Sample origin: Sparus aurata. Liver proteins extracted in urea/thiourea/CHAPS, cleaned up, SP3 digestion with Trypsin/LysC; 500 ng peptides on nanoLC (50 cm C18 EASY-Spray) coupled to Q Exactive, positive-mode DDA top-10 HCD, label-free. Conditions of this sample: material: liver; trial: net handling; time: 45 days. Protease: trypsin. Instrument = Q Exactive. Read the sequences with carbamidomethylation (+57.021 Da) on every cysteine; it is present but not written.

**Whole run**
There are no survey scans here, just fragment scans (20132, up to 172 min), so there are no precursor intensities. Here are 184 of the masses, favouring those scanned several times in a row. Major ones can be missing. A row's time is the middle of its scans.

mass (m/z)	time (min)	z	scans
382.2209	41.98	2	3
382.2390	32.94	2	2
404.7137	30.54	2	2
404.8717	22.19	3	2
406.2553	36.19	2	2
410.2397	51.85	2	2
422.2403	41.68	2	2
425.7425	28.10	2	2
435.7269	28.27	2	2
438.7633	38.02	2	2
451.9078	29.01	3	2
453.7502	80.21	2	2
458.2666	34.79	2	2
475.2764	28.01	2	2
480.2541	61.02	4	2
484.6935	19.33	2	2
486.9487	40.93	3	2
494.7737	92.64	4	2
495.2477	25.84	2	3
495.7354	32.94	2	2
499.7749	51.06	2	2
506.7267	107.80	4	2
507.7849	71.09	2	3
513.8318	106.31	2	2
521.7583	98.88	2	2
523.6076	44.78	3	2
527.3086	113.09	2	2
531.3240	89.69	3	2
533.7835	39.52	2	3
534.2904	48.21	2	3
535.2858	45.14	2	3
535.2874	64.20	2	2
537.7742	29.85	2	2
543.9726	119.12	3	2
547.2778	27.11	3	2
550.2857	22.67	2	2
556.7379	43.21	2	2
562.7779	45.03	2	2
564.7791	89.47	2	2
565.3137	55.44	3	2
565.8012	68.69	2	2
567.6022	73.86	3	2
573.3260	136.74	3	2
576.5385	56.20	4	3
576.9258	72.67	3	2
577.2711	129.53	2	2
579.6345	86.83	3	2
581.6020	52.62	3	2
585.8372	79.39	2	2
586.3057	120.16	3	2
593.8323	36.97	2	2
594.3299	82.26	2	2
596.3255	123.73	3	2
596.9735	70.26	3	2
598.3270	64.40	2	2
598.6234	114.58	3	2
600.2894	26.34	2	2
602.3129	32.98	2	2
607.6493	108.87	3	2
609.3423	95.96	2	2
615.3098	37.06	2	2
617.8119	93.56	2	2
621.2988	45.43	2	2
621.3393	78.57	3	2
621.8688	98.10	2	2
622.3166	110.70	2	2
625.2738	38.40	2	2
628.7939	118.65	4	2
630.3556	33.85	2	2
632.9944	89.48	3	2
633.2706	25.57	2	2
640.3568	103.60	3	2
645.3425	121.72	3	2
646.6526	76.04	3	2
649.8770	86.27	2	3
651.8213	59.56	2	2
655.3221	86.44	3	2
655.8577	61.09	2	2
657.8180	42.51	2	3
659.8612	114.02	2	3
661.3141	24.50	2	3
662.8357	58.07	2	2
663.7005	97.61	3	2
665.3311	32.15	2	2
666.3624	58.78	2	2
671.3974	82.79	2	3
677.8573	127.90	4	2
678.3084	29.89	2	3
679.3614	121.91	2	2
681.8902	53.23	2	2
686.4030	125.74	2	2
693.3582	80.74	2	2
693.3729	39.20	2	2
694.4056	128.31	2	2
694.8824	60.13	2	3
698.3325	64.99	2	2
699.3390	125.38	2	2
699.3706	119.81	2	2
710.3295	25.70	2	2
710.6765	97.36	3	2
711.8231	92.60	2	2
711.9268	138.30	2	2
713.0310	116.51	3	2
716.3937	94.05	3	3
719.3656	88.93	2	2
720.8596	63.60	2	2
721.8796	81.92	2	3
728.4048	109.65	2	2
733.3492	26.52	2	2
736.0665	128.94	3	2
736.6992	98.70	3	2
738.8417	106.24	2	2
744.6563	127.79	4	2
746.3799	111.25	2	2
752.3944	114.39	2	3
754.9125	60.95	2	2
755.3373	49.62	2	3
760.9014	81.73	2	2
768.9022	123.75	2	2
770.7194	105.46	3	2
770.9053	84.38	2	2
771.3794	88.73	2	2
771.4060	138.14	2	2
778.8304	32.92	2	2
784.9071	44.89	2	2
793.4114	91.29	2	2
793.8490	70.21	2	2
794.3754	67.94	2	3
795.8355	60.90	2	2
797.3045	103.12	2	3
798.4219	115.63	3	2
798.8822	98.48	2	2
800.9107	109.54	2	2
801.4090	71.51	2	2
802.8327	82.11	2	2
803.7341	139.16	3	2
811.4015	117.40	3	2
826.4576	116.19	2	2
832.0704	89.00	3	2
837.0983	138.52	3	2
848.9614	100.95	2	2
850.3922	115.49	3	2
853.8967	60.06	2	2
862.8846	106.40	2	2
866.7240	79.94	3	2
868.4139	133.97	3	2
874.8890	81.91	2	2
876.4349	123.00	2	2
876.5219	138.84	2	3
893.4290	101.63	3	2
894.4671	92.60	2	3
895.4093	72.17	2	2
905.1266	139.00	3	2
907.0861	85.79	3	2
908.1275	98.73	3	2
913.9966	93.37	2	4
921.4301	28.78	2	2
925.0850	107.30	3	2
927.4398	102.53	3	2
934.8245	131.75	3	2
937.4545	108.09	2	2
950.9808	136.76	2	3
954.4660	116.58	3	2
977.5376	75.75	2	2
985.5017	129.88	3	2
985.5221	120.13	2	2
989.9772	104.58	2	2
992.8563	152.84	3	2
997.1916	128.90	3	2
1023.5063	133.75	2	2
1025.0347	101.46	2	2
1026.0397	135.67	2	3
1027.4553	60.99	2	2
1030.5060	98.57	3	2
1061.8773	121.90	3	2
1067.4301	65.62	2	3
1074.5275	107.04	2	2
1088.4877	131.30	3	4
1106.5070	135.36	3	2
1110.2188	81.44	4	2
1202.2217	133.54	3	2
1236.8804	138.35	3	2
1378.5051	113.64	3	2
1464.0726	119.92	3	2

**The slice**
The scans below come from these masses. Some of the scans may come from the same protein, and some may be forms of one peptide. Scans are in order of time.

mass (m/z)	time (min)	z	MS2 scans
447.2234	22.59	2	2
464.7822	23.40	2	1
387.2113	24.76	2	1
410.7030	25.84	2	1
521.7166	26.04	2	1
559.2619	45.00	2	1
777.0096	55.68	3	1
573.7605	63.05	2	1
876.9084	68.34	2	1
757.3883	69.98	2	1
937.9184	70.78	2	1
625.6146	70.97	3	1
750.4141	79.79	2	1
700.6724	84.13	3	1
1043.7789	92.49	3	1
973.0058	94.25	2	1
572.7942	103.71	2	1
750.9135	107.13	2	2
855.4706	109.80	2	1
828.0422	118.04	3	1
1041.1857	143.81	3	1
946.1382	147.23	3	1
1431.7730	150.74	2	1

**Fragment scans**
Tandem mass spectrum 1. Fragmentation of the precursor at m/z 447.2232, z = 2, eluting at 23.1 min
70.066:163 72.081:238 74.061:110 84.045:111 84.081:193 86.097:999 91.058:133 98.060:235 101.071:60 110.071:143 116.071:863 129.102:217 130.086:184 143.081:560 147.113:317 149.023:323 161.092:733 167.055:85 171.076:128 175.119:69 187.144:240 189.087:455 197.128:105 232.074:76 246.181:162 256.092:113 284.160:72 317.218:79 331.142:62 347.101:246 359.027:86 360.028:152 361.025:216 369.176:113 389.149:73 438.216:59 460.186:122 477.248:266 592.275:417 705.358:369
Fragment ions:
Imm-V: 72.08
Imm-T: 74.06
Imm-K-17: 84.08
Imm-L/I: 86.10
y1-18: 129.10
y1-17: 130.09
y1: 147.11
a2: 161.09
b2-18: 171.08
b2: 189.09
int CA: 232.07
y2: 246.18
b3-18: 284.16
y3: 317.22
int CAV: 331.14
int DCA: 347.10
int LDC: 389.15
precursor-18^2+: 438.22
int LDCA: 460.19
y4: 477.25
y5: 592.28
y6: 705.36
Putative peptide: STLDCAVK
Probability correct: 0.99
Protein: Solute carrier family 25 member 1 (SLC25A1, A0A671TWE9)

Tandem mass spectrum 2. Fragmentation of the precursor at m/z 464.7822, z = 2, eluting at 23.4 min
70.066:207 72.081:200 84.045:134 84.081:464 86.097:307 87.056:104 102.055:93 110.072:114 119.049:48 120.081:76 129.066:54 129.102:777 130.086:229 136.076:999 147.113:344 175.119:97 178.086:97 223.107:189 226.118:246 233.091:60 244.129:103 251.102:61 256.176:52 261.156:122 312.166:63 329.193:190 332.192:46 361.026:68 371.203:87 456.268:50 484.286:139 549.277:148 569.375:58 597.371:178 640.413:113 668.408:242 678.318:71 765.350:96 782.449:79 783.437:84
Fragment ions:
Imm-V: 72.08
Imm-K-17: 84.08
Imm-L/I: 86.10
Imm-N: 87.06
y1-18: 129.10
y1-17: 130.09
y1: 147.11
y2-17: 244.13
b2: 256.18
y2: 261.16
y3: 332.19
b3: 371.20
precursor-17^2+: 456.27
b4: 484.29
a5: 569.38
b5: 597.37
a6: 640.41
b6: 668.41
b7: 782.45
Putative peptide: VRDLLANK
Probability correct: 0.99
Protein: Stress-70 protein, mitochondrial (HSPA9, A0A671VRA1)
Likely co-fragmented peptide: YSEGYPGR, 2+, precursor 464.71. Ions: y1 175.12, b2 251.10, y3 329.19, y5 549.28, y6 678.32, y7 765.35

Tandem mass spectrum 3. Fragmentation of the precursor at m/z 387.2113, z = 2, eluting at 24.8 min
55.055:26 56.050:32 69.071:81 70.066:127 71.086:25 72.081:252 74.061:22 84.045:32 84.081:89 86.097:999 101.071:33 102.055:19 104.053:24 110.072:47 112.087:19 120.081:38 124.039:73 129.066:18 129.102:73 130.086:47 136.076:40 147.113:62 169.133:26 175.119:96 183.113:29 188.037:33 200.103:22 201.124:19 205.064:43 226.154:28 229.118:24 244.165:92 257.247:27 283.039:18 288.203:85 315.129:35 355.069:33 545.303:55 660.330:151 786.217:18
Fragment ions:
Imm-E-18: 84.05
Imm-L/I: 86.10
int GA-28: 101.07
Imm-E: 102.06
Imm-R-17: 112.09
int GA: 129.07
y1: 175.12
a2: 201.12
b2: 229.12
y2: 288.20
y5: 545.30
y6: 660.33
Putative peptide: LDGAEIR
Probability correct: 0.85
Protein: F-lectin (A0A190KRF1) (or a close relative)

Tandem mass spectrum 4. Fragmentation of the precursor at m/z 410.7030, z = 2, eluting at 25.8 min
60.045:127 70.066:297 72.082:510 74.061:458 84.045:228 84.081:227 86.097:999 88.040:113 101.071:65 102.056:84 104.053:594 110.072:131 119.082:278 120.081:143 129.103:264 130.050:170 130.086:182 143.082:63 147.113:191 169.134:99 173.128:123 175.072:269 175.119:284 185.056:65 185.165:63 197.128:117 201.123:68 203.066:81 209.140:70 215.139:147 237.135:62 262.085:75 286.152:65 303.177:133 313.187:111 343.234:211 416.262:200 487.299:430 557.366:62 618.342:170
Fragment ions:
Imm-S: 60.05
Imm-Q-17: 84.05
Imm-L/I: 86.10
a1: 88.04
Imm-Q: 101.07
Imm-M: 104.05
a2: 175.07
y1: 175.12
b2-18: 185.06
b2: 203.07
y2-17: 286.15
y2: 303.18
int ALQ: 313.19
y3: 416.26
y4: 487.30
y5: 618.34
Putative peptide: DSMALQR
Probability correct: 0.98
Protein: Stress-70 protein, mitochondrial (HSPA9, A0A671VRA1)

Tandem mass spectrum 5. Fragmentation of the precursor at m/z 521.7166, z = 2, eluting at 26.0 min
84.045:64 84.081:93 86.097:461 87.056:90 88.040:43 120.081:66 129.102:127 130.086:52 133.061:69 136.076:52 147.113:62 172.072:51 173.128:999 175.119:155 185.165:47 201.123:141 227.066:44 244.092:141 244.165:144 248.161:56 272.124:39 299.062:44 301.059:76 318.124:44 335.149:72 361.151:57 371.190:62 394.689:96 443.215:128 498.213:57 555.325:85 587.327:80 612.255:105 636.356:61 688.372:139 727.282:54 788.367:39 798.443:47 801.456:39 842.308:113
Fragment ions:
Imm-L/I: 86.10
Imm-N: 87.06
Imm-D: 88.04
Imm-Y: 136.08
a2: 173.13
y1: 175.12
b2: 201.12
y2-17: 318.12
y2: 335.15
y3: 498.21
y4: 612.26
y5: 727.28
y6: 842.31
Putative peptide: SLDDNYCR
Probability correct: 0.99
Protein: Macrophage stimulating 1 (MST1, A0A671W9Y9)

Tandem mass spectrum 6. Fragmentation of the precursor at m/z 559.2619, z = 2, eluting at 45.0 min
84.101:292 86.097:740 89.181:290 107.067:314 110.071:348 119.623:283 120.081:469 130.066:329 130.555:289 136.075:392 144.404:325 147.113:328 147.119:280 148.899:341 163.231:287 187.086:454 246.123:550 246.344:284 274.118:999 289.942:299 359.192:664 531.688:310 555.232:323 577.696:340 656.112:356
Fragment ions:
Imm-L/I: 86.10
y1: 147.11
a2: 246.12
b2: 274.12
y3: 359.19
Putative peptide: SWIEENPDK
Probability correct: 0.85
Protein: Mono-ADP ribosylhydrolase 2 (macrod2, A0A671YPJ0)

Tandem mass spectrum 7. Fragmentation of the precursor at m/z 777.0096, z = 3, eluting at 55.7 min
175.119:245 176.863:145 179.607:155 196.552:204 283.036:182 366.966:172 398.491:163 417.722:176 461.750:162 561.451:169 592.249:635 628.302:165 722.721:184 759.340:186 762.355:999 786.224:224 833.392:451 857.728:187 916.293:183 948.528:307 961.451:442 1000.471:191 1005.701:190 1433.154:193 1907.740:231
Fragment ions:
y1: 175.12
y5: 592.25
b5: 628.30
b6: 759.34
y7: 762.36
y8: 833.39
y9: 961.45
Putative peptide: VRENEMCTNSFQAGIGACER
Probability correct: 0.90
Protein: Macrophage stimulating 1 (MST1, A0A671W9Y9)

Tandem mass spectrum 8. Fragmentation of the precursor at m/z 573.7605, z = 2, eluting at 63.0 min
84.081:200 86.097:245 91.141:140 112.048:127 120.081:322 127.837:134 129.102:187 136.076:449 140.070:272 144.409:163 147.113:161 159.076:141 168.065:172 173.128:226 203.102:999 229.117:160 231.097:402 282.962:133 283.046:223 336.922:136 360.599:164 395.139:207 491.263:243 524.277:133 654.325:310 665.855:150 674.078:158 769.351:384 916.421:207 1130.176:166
Fragment ions:
Imm-K-17: 84.08
Imm-L/I: 86.10
Imm-F: 120.08
y1-18: 129.10
Imm-Y: 136.08
y1: 147.11
a2: 203.10
b2: 231.10
int YCA: 395.14
y4: 491.26
y5: 654.33
y6: 769.35
y7: 916.42
Putative peptide: TEFDYCAIK
Probability correct: 0.99
Protein: Macrophage stimulating 1 (MST1, A0A671W9Y9)

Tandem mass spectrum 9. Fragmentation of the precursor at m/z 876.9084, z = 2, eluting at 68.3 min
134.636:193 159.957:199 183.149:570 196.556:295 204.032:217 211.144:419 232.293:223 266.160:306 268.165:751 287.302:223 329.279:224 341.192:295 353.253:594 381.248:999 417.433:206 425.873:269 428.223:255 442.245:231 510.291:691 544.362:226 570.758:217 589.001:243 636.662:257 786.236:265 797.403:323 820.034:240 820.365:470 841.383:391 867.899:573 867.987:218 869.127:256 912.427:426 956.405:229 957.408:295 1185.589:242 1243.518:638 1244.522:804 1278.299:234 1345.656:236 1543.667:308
Fragment ions: -
Putative peptide: not identified

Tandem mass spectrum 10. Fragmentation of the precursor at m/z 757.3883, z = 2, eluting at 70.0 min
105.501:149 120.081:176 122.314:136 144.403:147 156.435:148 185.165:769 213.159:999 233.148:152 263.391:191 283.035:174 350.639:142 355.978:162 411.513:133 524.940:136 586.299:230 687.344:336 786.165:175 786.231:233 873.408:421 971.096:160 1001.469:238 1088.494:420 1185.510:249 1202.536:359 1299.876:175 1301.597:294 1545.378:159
Fragment ions:
Imm-F: 120.08
a2: 185.17
b2: 213.16
y4: 586.30
y5: 687.34
y7: 873.41
y8: 1001.47
y9: 1088.49
y10-17: 1185.51
y10: 1202.54
y11: 1301.60
Putative peptide: VLVNSQDATFTYR
Probability correct: 0.99
Protein: Alpha glucosidase 2 (gaa2, A0A671TJB7)

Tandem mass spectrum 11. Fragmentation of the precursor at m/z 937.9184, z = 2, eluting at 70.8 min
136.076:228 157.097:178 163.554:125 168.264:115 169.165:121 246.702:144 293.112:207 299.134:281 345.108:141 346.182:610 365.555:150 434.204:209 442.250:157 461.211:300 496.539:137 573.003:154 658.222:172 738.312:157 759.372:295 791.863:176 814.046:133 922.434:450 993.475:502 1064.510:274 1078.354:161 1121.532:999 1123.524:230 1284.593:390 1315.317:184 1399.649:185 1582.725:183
Fragment ions:
Imm-Y: 136.08
b2: 293.11
int PSN: 299.13
y3: 346.18
y4: 461.21
y7: 759.37
y15^2+: 791.86
y8: 922.43
y9: 993.48
y10: 1064.51
y11: 1121.53
y12: 1284.59
y15: 1582.73
Putative peptide: YEPSNYGAAYNAIDGNR
Probability correct: 0.99
Protein: F-lectin (A0A190KRF1)

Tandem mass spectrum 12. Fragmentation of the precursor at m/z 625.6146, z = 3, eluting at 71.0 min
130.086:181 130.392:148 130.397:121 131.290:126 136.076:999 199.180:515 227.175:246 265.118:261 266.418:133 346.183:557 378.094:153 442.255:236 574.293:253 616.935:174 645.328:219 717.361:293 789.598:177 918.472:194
Fragment ions:
Imm-Y: 136.08
a2: 265.12
y3: 346.18
y5: 574.29
y6: 645.33
Putative peptide: YEPSNYGAAYNAIDGNR
Probability correct: 0.60
Protein: F-lectin (A0A190KRF1), if the peptide is right

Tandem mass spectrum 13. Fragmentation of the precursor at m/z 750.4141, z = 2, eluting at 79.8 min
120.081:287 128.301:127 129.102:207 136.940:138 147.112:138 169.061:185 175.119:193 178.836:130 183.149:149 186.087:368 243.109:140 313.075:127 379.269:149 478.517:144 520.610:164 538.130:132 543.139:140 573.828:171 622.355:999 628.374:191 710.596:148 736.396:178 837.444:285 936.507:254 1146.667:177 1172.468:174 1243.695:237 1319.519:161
Fragment ions:
Imm-F: 120.08
y1-18: 129.10
y1: 147.11
b2-17: 169.06
b2: 186.09
y10^2+: 573.83
y11^2+: 622.36
y6: 736.40
y7: 837.44
y8: 936.51
y11: 1243.70
Putative peptide: GQAPPLVTTNFQVK
Probability correct: 0.99
Protein: SEC24 homolog C, COPII coat complex component (sec24c, A0A671WJJ9)

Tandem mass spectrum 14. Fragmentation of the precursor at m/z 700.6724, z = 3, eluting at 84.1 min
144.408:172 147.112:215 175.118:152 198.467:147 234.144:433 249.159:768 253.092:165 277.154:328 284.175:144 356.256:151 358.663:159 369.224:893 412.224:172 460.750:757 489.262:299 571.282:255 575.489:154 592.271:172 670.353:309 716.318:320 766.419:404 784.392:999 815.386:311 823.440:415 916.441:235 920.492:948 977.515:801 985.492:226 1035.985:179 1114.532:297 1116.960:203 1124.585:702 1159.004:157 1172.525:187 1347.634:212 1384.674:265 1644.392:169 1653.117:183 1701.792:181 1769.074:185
Fragment ions:
y1: 147.11
y2: 234.14
y6^2+: 358.66
b5: 571.28
b6: 670.35
y6: 716.32
b7: 784.39
y7: 815.39
y9: 985.49
y10: 1114.53
b11: 1172.53
b13: 1384.67
Putative peptide: DRVEAVNMAEGIVHDTESK
Probability correct: 0.99
Protein: Stress-70 protein, mitochondrial (HSPA9, A0A671VRA1)
Likely co-fragmented peptide: YLFGPGPSNVPPR, 2+, precursor 700.87. Ions: y1 175.12, b2 277.15, y3 369.22, y7 766.42, y8 823.44, y9 920.49, y10 977.52, y11 1124.59

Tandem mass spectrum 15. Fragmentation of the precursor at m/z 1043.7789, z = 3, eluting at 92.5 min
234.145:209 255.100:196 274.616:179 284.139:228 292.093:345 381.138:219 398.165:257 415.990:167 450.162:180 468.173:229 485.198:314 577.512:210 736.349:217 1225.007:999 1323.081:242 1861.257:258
Fragment ions:
y2: 234.15
int PW: 284.14
b4-17: 381.14
b4: 398.17
b5-17: 468.17
b5: 485.20
y19^2+: 1225.01
Putative peptide: NPDASPVPWCYTTDTEMERENCEISK
Probability correct: 0.60
Protein: Macrophage stimulating 1 (MST1, A0A671W9Y9), if the peptide is right

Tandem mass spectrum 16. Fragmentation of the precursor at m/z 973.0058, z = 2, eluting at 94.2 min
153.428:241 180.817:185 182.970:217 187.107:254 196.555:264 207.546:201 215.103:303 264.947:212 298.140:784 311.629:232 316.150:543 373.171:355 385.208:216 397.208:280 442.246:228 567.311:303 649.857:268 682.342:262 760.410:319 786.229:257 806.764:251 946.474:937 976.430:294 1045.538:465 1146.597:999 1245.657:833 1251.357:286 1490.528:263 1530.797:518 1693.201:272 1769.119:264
Fragment ions:
a2: 187.11
b2: 215.10
b3-18: 298.14
b3: 316.15
int TVGD: 373.17
int VGDI: 385.21
b4-18: 397.21
b7-18: 682.34
y6: 760.41
y8: 946.47
y9: 1045.54
y10: 1146.60
y11: 1245.66
y14: 1530.80
Putative peptide: DVTVGDIVTVGECRPLSK
Probability correct: 0.90
Protein: Small ribosomal subunit protein uS17 (RPS11, A0A671Y3B3)

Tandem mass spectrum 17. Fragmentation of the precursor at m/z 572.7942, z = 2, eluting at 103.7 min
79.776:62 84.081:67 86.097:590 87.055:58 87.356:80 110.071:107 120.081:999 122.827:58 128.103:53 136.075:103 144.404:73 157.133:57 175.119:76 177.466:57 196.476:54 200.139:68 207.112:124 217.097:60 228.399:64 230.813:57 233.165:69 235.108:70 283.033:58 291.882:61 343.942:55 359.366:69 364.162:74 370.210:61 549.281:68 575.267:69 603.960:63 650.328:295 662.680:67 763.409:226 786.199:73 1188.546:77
Fragment ions:
Imm-L/I: 86.10
Imm-F: 120.08
y1: 175.12
a2: 207.11
b2-18: 217.10
b2: 235.11
b3-18: 364.16
y4: 549.28
y5: 650.33
y6: 763.41
Putative peptide: FSFLTTCLR
Probability correct: 0.99
Protein: Pentraxin family member (LOC115566838, A0A671WZA6)

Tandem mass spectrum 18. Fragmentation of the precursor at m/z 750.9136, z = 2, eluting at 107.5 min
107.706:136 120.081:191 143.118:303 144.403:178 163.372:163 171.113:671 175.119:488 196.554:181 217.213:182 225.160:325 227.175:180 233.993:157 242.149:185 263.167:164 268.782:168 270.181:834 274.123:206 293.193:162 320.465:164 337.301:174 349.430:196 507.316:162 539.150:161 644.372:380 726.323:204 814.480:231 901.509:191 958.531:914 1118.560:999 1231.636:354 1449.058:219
Fragment ions:
a2: 143.12
b2: 171.11
y1: 175.12
int LL: 227.18
b3: 270.18
int IC: 274.12
y6: 644.37
y8: 814.48
y9: 901.51
y10: 958.53
y11: 1118.56
y12: 1231.64
Putative peptide: VAVICGSGLGLLADR
Probability correct: 0.99
Protein: Purine nucleoside phosphorylase (pnp4b, A0A671UJG9)

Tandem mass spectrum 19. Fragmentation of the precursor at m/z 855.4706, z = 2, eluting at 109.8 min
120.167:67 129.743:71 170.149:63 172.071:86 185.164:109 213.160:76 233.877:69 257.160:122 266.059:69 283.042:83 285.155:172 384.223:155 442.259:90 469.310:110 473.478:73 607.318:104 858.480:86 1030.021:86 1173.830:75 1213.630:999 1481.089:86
Fragment ions:
int NG: 172.07
a2: 185.16
b2: 213.16
int NGI: 285.16
b4: 384.22
y11^2+: 607.32
y7: 858.48
y11: 1213.63
Putative peptide: IVNGIPGNSPWTVSLR
Probability correct: 0.90
Protein: Macrophage stimulating 1 (MST1, A0A671W9Y9)

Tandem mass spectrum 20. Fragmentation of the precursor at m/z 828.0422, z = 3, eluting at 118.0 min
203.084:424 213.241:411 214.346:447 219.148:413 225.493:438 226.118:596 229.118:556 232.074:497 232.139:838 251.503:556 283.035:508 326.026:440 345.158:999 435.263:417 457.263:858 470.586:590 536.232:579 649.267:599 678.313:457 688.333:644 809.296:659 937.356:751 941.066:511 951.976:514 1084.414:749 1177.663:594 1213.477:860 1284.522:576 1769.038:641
Fragment ions:
int PAG: 226.12
b2: 232.07
y2: 232.14
b3: 345.16
int LITE: 457.26
y6: 649.27
b6: 688.33
y7: 809.30
y8: 937.36
y9: 1084.41
y10: 1213.48
y11: 1284.52
Putative peptide: CALITEIPAGATAEFQCNGMDGR
Probability correct: 0.90
Protein: F-lectin (A0A190KRF1)

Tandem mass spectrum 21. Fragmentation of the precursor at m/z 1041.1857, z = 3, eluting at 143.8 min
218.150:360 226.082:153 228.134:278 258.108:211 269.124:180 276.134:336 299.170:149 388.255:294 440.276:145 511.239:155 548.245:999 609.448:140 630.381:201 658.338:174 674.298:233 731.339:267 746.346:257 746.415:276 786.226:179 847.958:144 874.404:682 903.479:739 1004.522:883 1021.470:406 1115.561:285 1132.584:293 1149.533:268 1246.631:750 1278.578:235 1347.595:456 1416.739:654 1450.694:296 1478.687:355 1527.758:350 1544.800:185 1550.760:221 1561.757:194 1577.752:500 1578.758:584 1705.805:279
Fragment ions:
y2: 218.15
int VQ: 228.13
int QE: 258.11
b2-17: 269.12
int QF: 276.13
int QGL: 299.17
y4: 388.26
b8^2+: 511.24
b4: 548.25
y6: 630.38
b11-18^2+: 674.30
b12-17^2+: 731.34
b6: 746.35
b7: 874.40
y9: 903.48
y10: 1004.52
b8: 1021.47
y11-17: 1115.56
y11: 1132.58
b9: 1149.53
y12: 1246.63
b10: 1278.58
b11-18: 1347.60
y14: 1416.74
a12: 1450.69
b12: 1478.69
y15-17: 1527.76
y15: 1544.80
b13: 1577.75
b13 M+1: 1578.76
b14: 1705.81
Putative peptide: ERFDPTQFQESIVQGLNQTGTDLEAVAK
Probability correct: 0.99
Protein: Basic leucine zipper and W2 domains 1a (BZW1, A0A671YUH8)

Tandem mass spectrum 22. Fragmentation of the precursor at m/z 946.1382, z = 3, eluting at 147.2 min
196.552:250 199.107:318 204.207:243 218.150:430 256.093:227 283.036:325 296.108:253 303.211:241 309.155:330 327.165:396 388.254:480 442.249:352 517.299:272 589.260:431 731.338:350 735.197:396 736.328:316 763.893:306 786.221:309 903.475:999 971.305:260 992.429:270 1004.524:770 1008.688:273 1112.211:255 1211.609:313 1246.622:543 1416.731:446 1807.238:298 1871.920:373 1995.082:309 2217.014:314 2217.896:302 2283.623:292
Relative to scan 21, the neutral mass is about 285.14 Da lighter. Shared peaks include scan 21's y2, y4, y9, y10, y12 and y14. Shifted by that mass: that scan's b7 to 589.26 (b5 here), b8 to 736.33 (b6 here).
Fragment ions:
int PT: 199.11
y2: 218.15
int PTQ-18: 309.16
int PTQ: 327.17
y4: 388.25
y5: 517.30
b5: 589.26
int PTQFQE: 731.34
b6: 736.33
y15-18^2+: 763.89
y9: 903.48
y10: 1004.52
y12: 1246.62
y14: 1416.73
Putative peptide: FDPTQFQESIVQGLNQTGTDLEAVAK
Probability correct: 0.90
Protein: Basic leucine zipper and W2 domains 1a (BZW1, A0A671YUH8)

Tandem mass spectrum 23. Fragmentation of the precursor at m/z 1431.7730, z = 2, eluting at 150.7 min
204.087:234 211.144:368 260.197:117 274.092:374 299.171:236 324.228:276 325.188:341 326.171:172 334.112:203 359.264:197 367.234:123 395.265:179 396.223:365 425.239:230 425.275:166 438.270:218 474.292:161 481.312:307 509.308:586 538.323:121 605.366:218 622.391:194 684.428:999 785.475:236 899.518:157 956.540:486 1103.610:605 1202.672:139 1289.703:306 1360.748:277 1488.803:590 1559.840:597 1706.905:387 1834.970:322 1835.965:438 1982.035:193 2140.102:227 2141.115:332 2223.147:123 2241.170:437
Fragment ions:
int PL: 211.14
y2: 260.20
b3: 299.17
int PLI: 324.23
int INP: 325.19
int PLD: 326.17
y3: 359.26
b4: 396.22
int PLDV: 425.24
int PLIT: 425.28
int INPL: 438.27
y4: 474.29
a5: 481.31
b5: 509.31
int PLDVI: 538.32
b6-17: 605.37
b6: 622.39
y6: 684.43
y7: 785.48
y8: 899.52
y9: 956.54
y10: 1103.61
y11: 1202.67
y12: 1289.70
y13: 1360.75
y15: 1488.80
y16: 1559.84
y17: 1706.91
y19: 1834.97
y19 M+1: 1835.97
y20: 1982.04
y22: 2140.10
y22 M+1: 2141.12
y23-18: 2223.15
y23: 2241.17
Putative peptide: AINPLITGTFGAFAGAASVFGNTPLDVIK
Probability correct: 0.99
Protein: Solute carrier family 25 member 1 (SLC25A1, A0A671TWE9)

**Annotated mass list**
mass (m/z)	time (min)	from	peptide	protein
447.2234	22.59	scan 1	STLDCAVK	SLC25A1
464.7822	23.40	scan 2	VRDLLANK	HSPA9
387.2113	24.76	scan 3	LDGAEIR	F-lectin (A0A190KRF1) (or a close relative)
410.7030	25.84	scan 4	DSMALQR	HSPA9
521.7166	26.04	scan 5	SLDDNYCR	MST1
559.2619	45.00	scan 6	SWIEENPDK	macrod2
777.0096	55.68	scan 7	VRENEMCTNSFQAGIGACER	MST1
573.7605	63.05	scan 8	TEFDYCAIK	MST1
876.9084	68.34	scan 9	not assigned	-
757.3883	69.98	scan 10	VLVNSQDATFTYR	gaa2
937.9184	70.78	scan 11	YEPSNYGAAYNAIDGNR	F-lectin (A0A190KRF1)
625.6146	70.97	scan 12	YEPSNYGAAYNAIDGNR (uncertain)	F-lectin (A0A190KRF1), if the peptide is right
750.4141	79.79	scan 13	GQAPPLVTTNFQVK	sec24c
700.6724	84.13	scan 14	DRVEAVNMAEGIVHDTESK	HSPA9
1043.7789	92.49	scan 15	NPDASPVPWCYTTDTEMERENCEISK (uncertain)	MST1, if the peptide is right
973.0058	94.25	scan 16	DVTVGDIVTVGECRPLSK	RPS11
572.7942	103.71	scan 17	FSFLTTCLR	Pentraxin family member (A0A671WZA6)
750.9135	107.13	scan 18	VAVICGSGLGLLADR	pnp4b
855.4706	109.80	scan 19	IVNGIPGNSPWTVSLR	MST1
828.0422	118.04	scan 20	CALITEIPAGATAEFQCNGMDGR	F-lectin (A0A190KRF1)
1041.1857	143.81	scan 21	ERFDPTQFQESIVQGLNQTGTDLEAVAK	BZW1
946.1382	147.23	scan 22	FDPTQFQESIVQGLNQTGTDLEAVAK	BZW1
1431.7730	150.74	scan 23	AINPLITGTFGAFAGAASVFGNTPLDVIK	SLC25A1

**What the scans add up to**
- Scans 1 and 23: 2 peptides of Solute carrier family 25 member 1 (SLC25A1, A0A671TWE9). These scans cover residues 225-253 and 266-273 of its 319 residues.
- Scans 2, 4 and 14: 3 peptides of Stress-70 protein, mitochondrial (HSPA9, A0A671VRA1). These scans cover residues 298-304, 574-592 and 615-622 of its 681 residues.
- Scans 3, 11 and 20: 3 peptides of F-lectin (A0A190KRF1). These scans cover residues 36-52, 98-104 and 264-286 of its 312 residues. 1 of the peptides could also come from a close relative. Scan 12 may belong here too.
- Scans 5, 7, 8 and 19: 4 peptides of Macrophage stimulating 1 (MST1, A0A671W9Y9). These scans cover residues 233-240, 439-447, 482-497 and 638-657 of its 709 residues. Scan 15 may belong here too.
- Scans 21 and 22: 2 peptides of Basic leucine zipper and W2 domains 1a (BZW1, A0A671YUH8). These scans cover residues 88-115 of its 480 residues.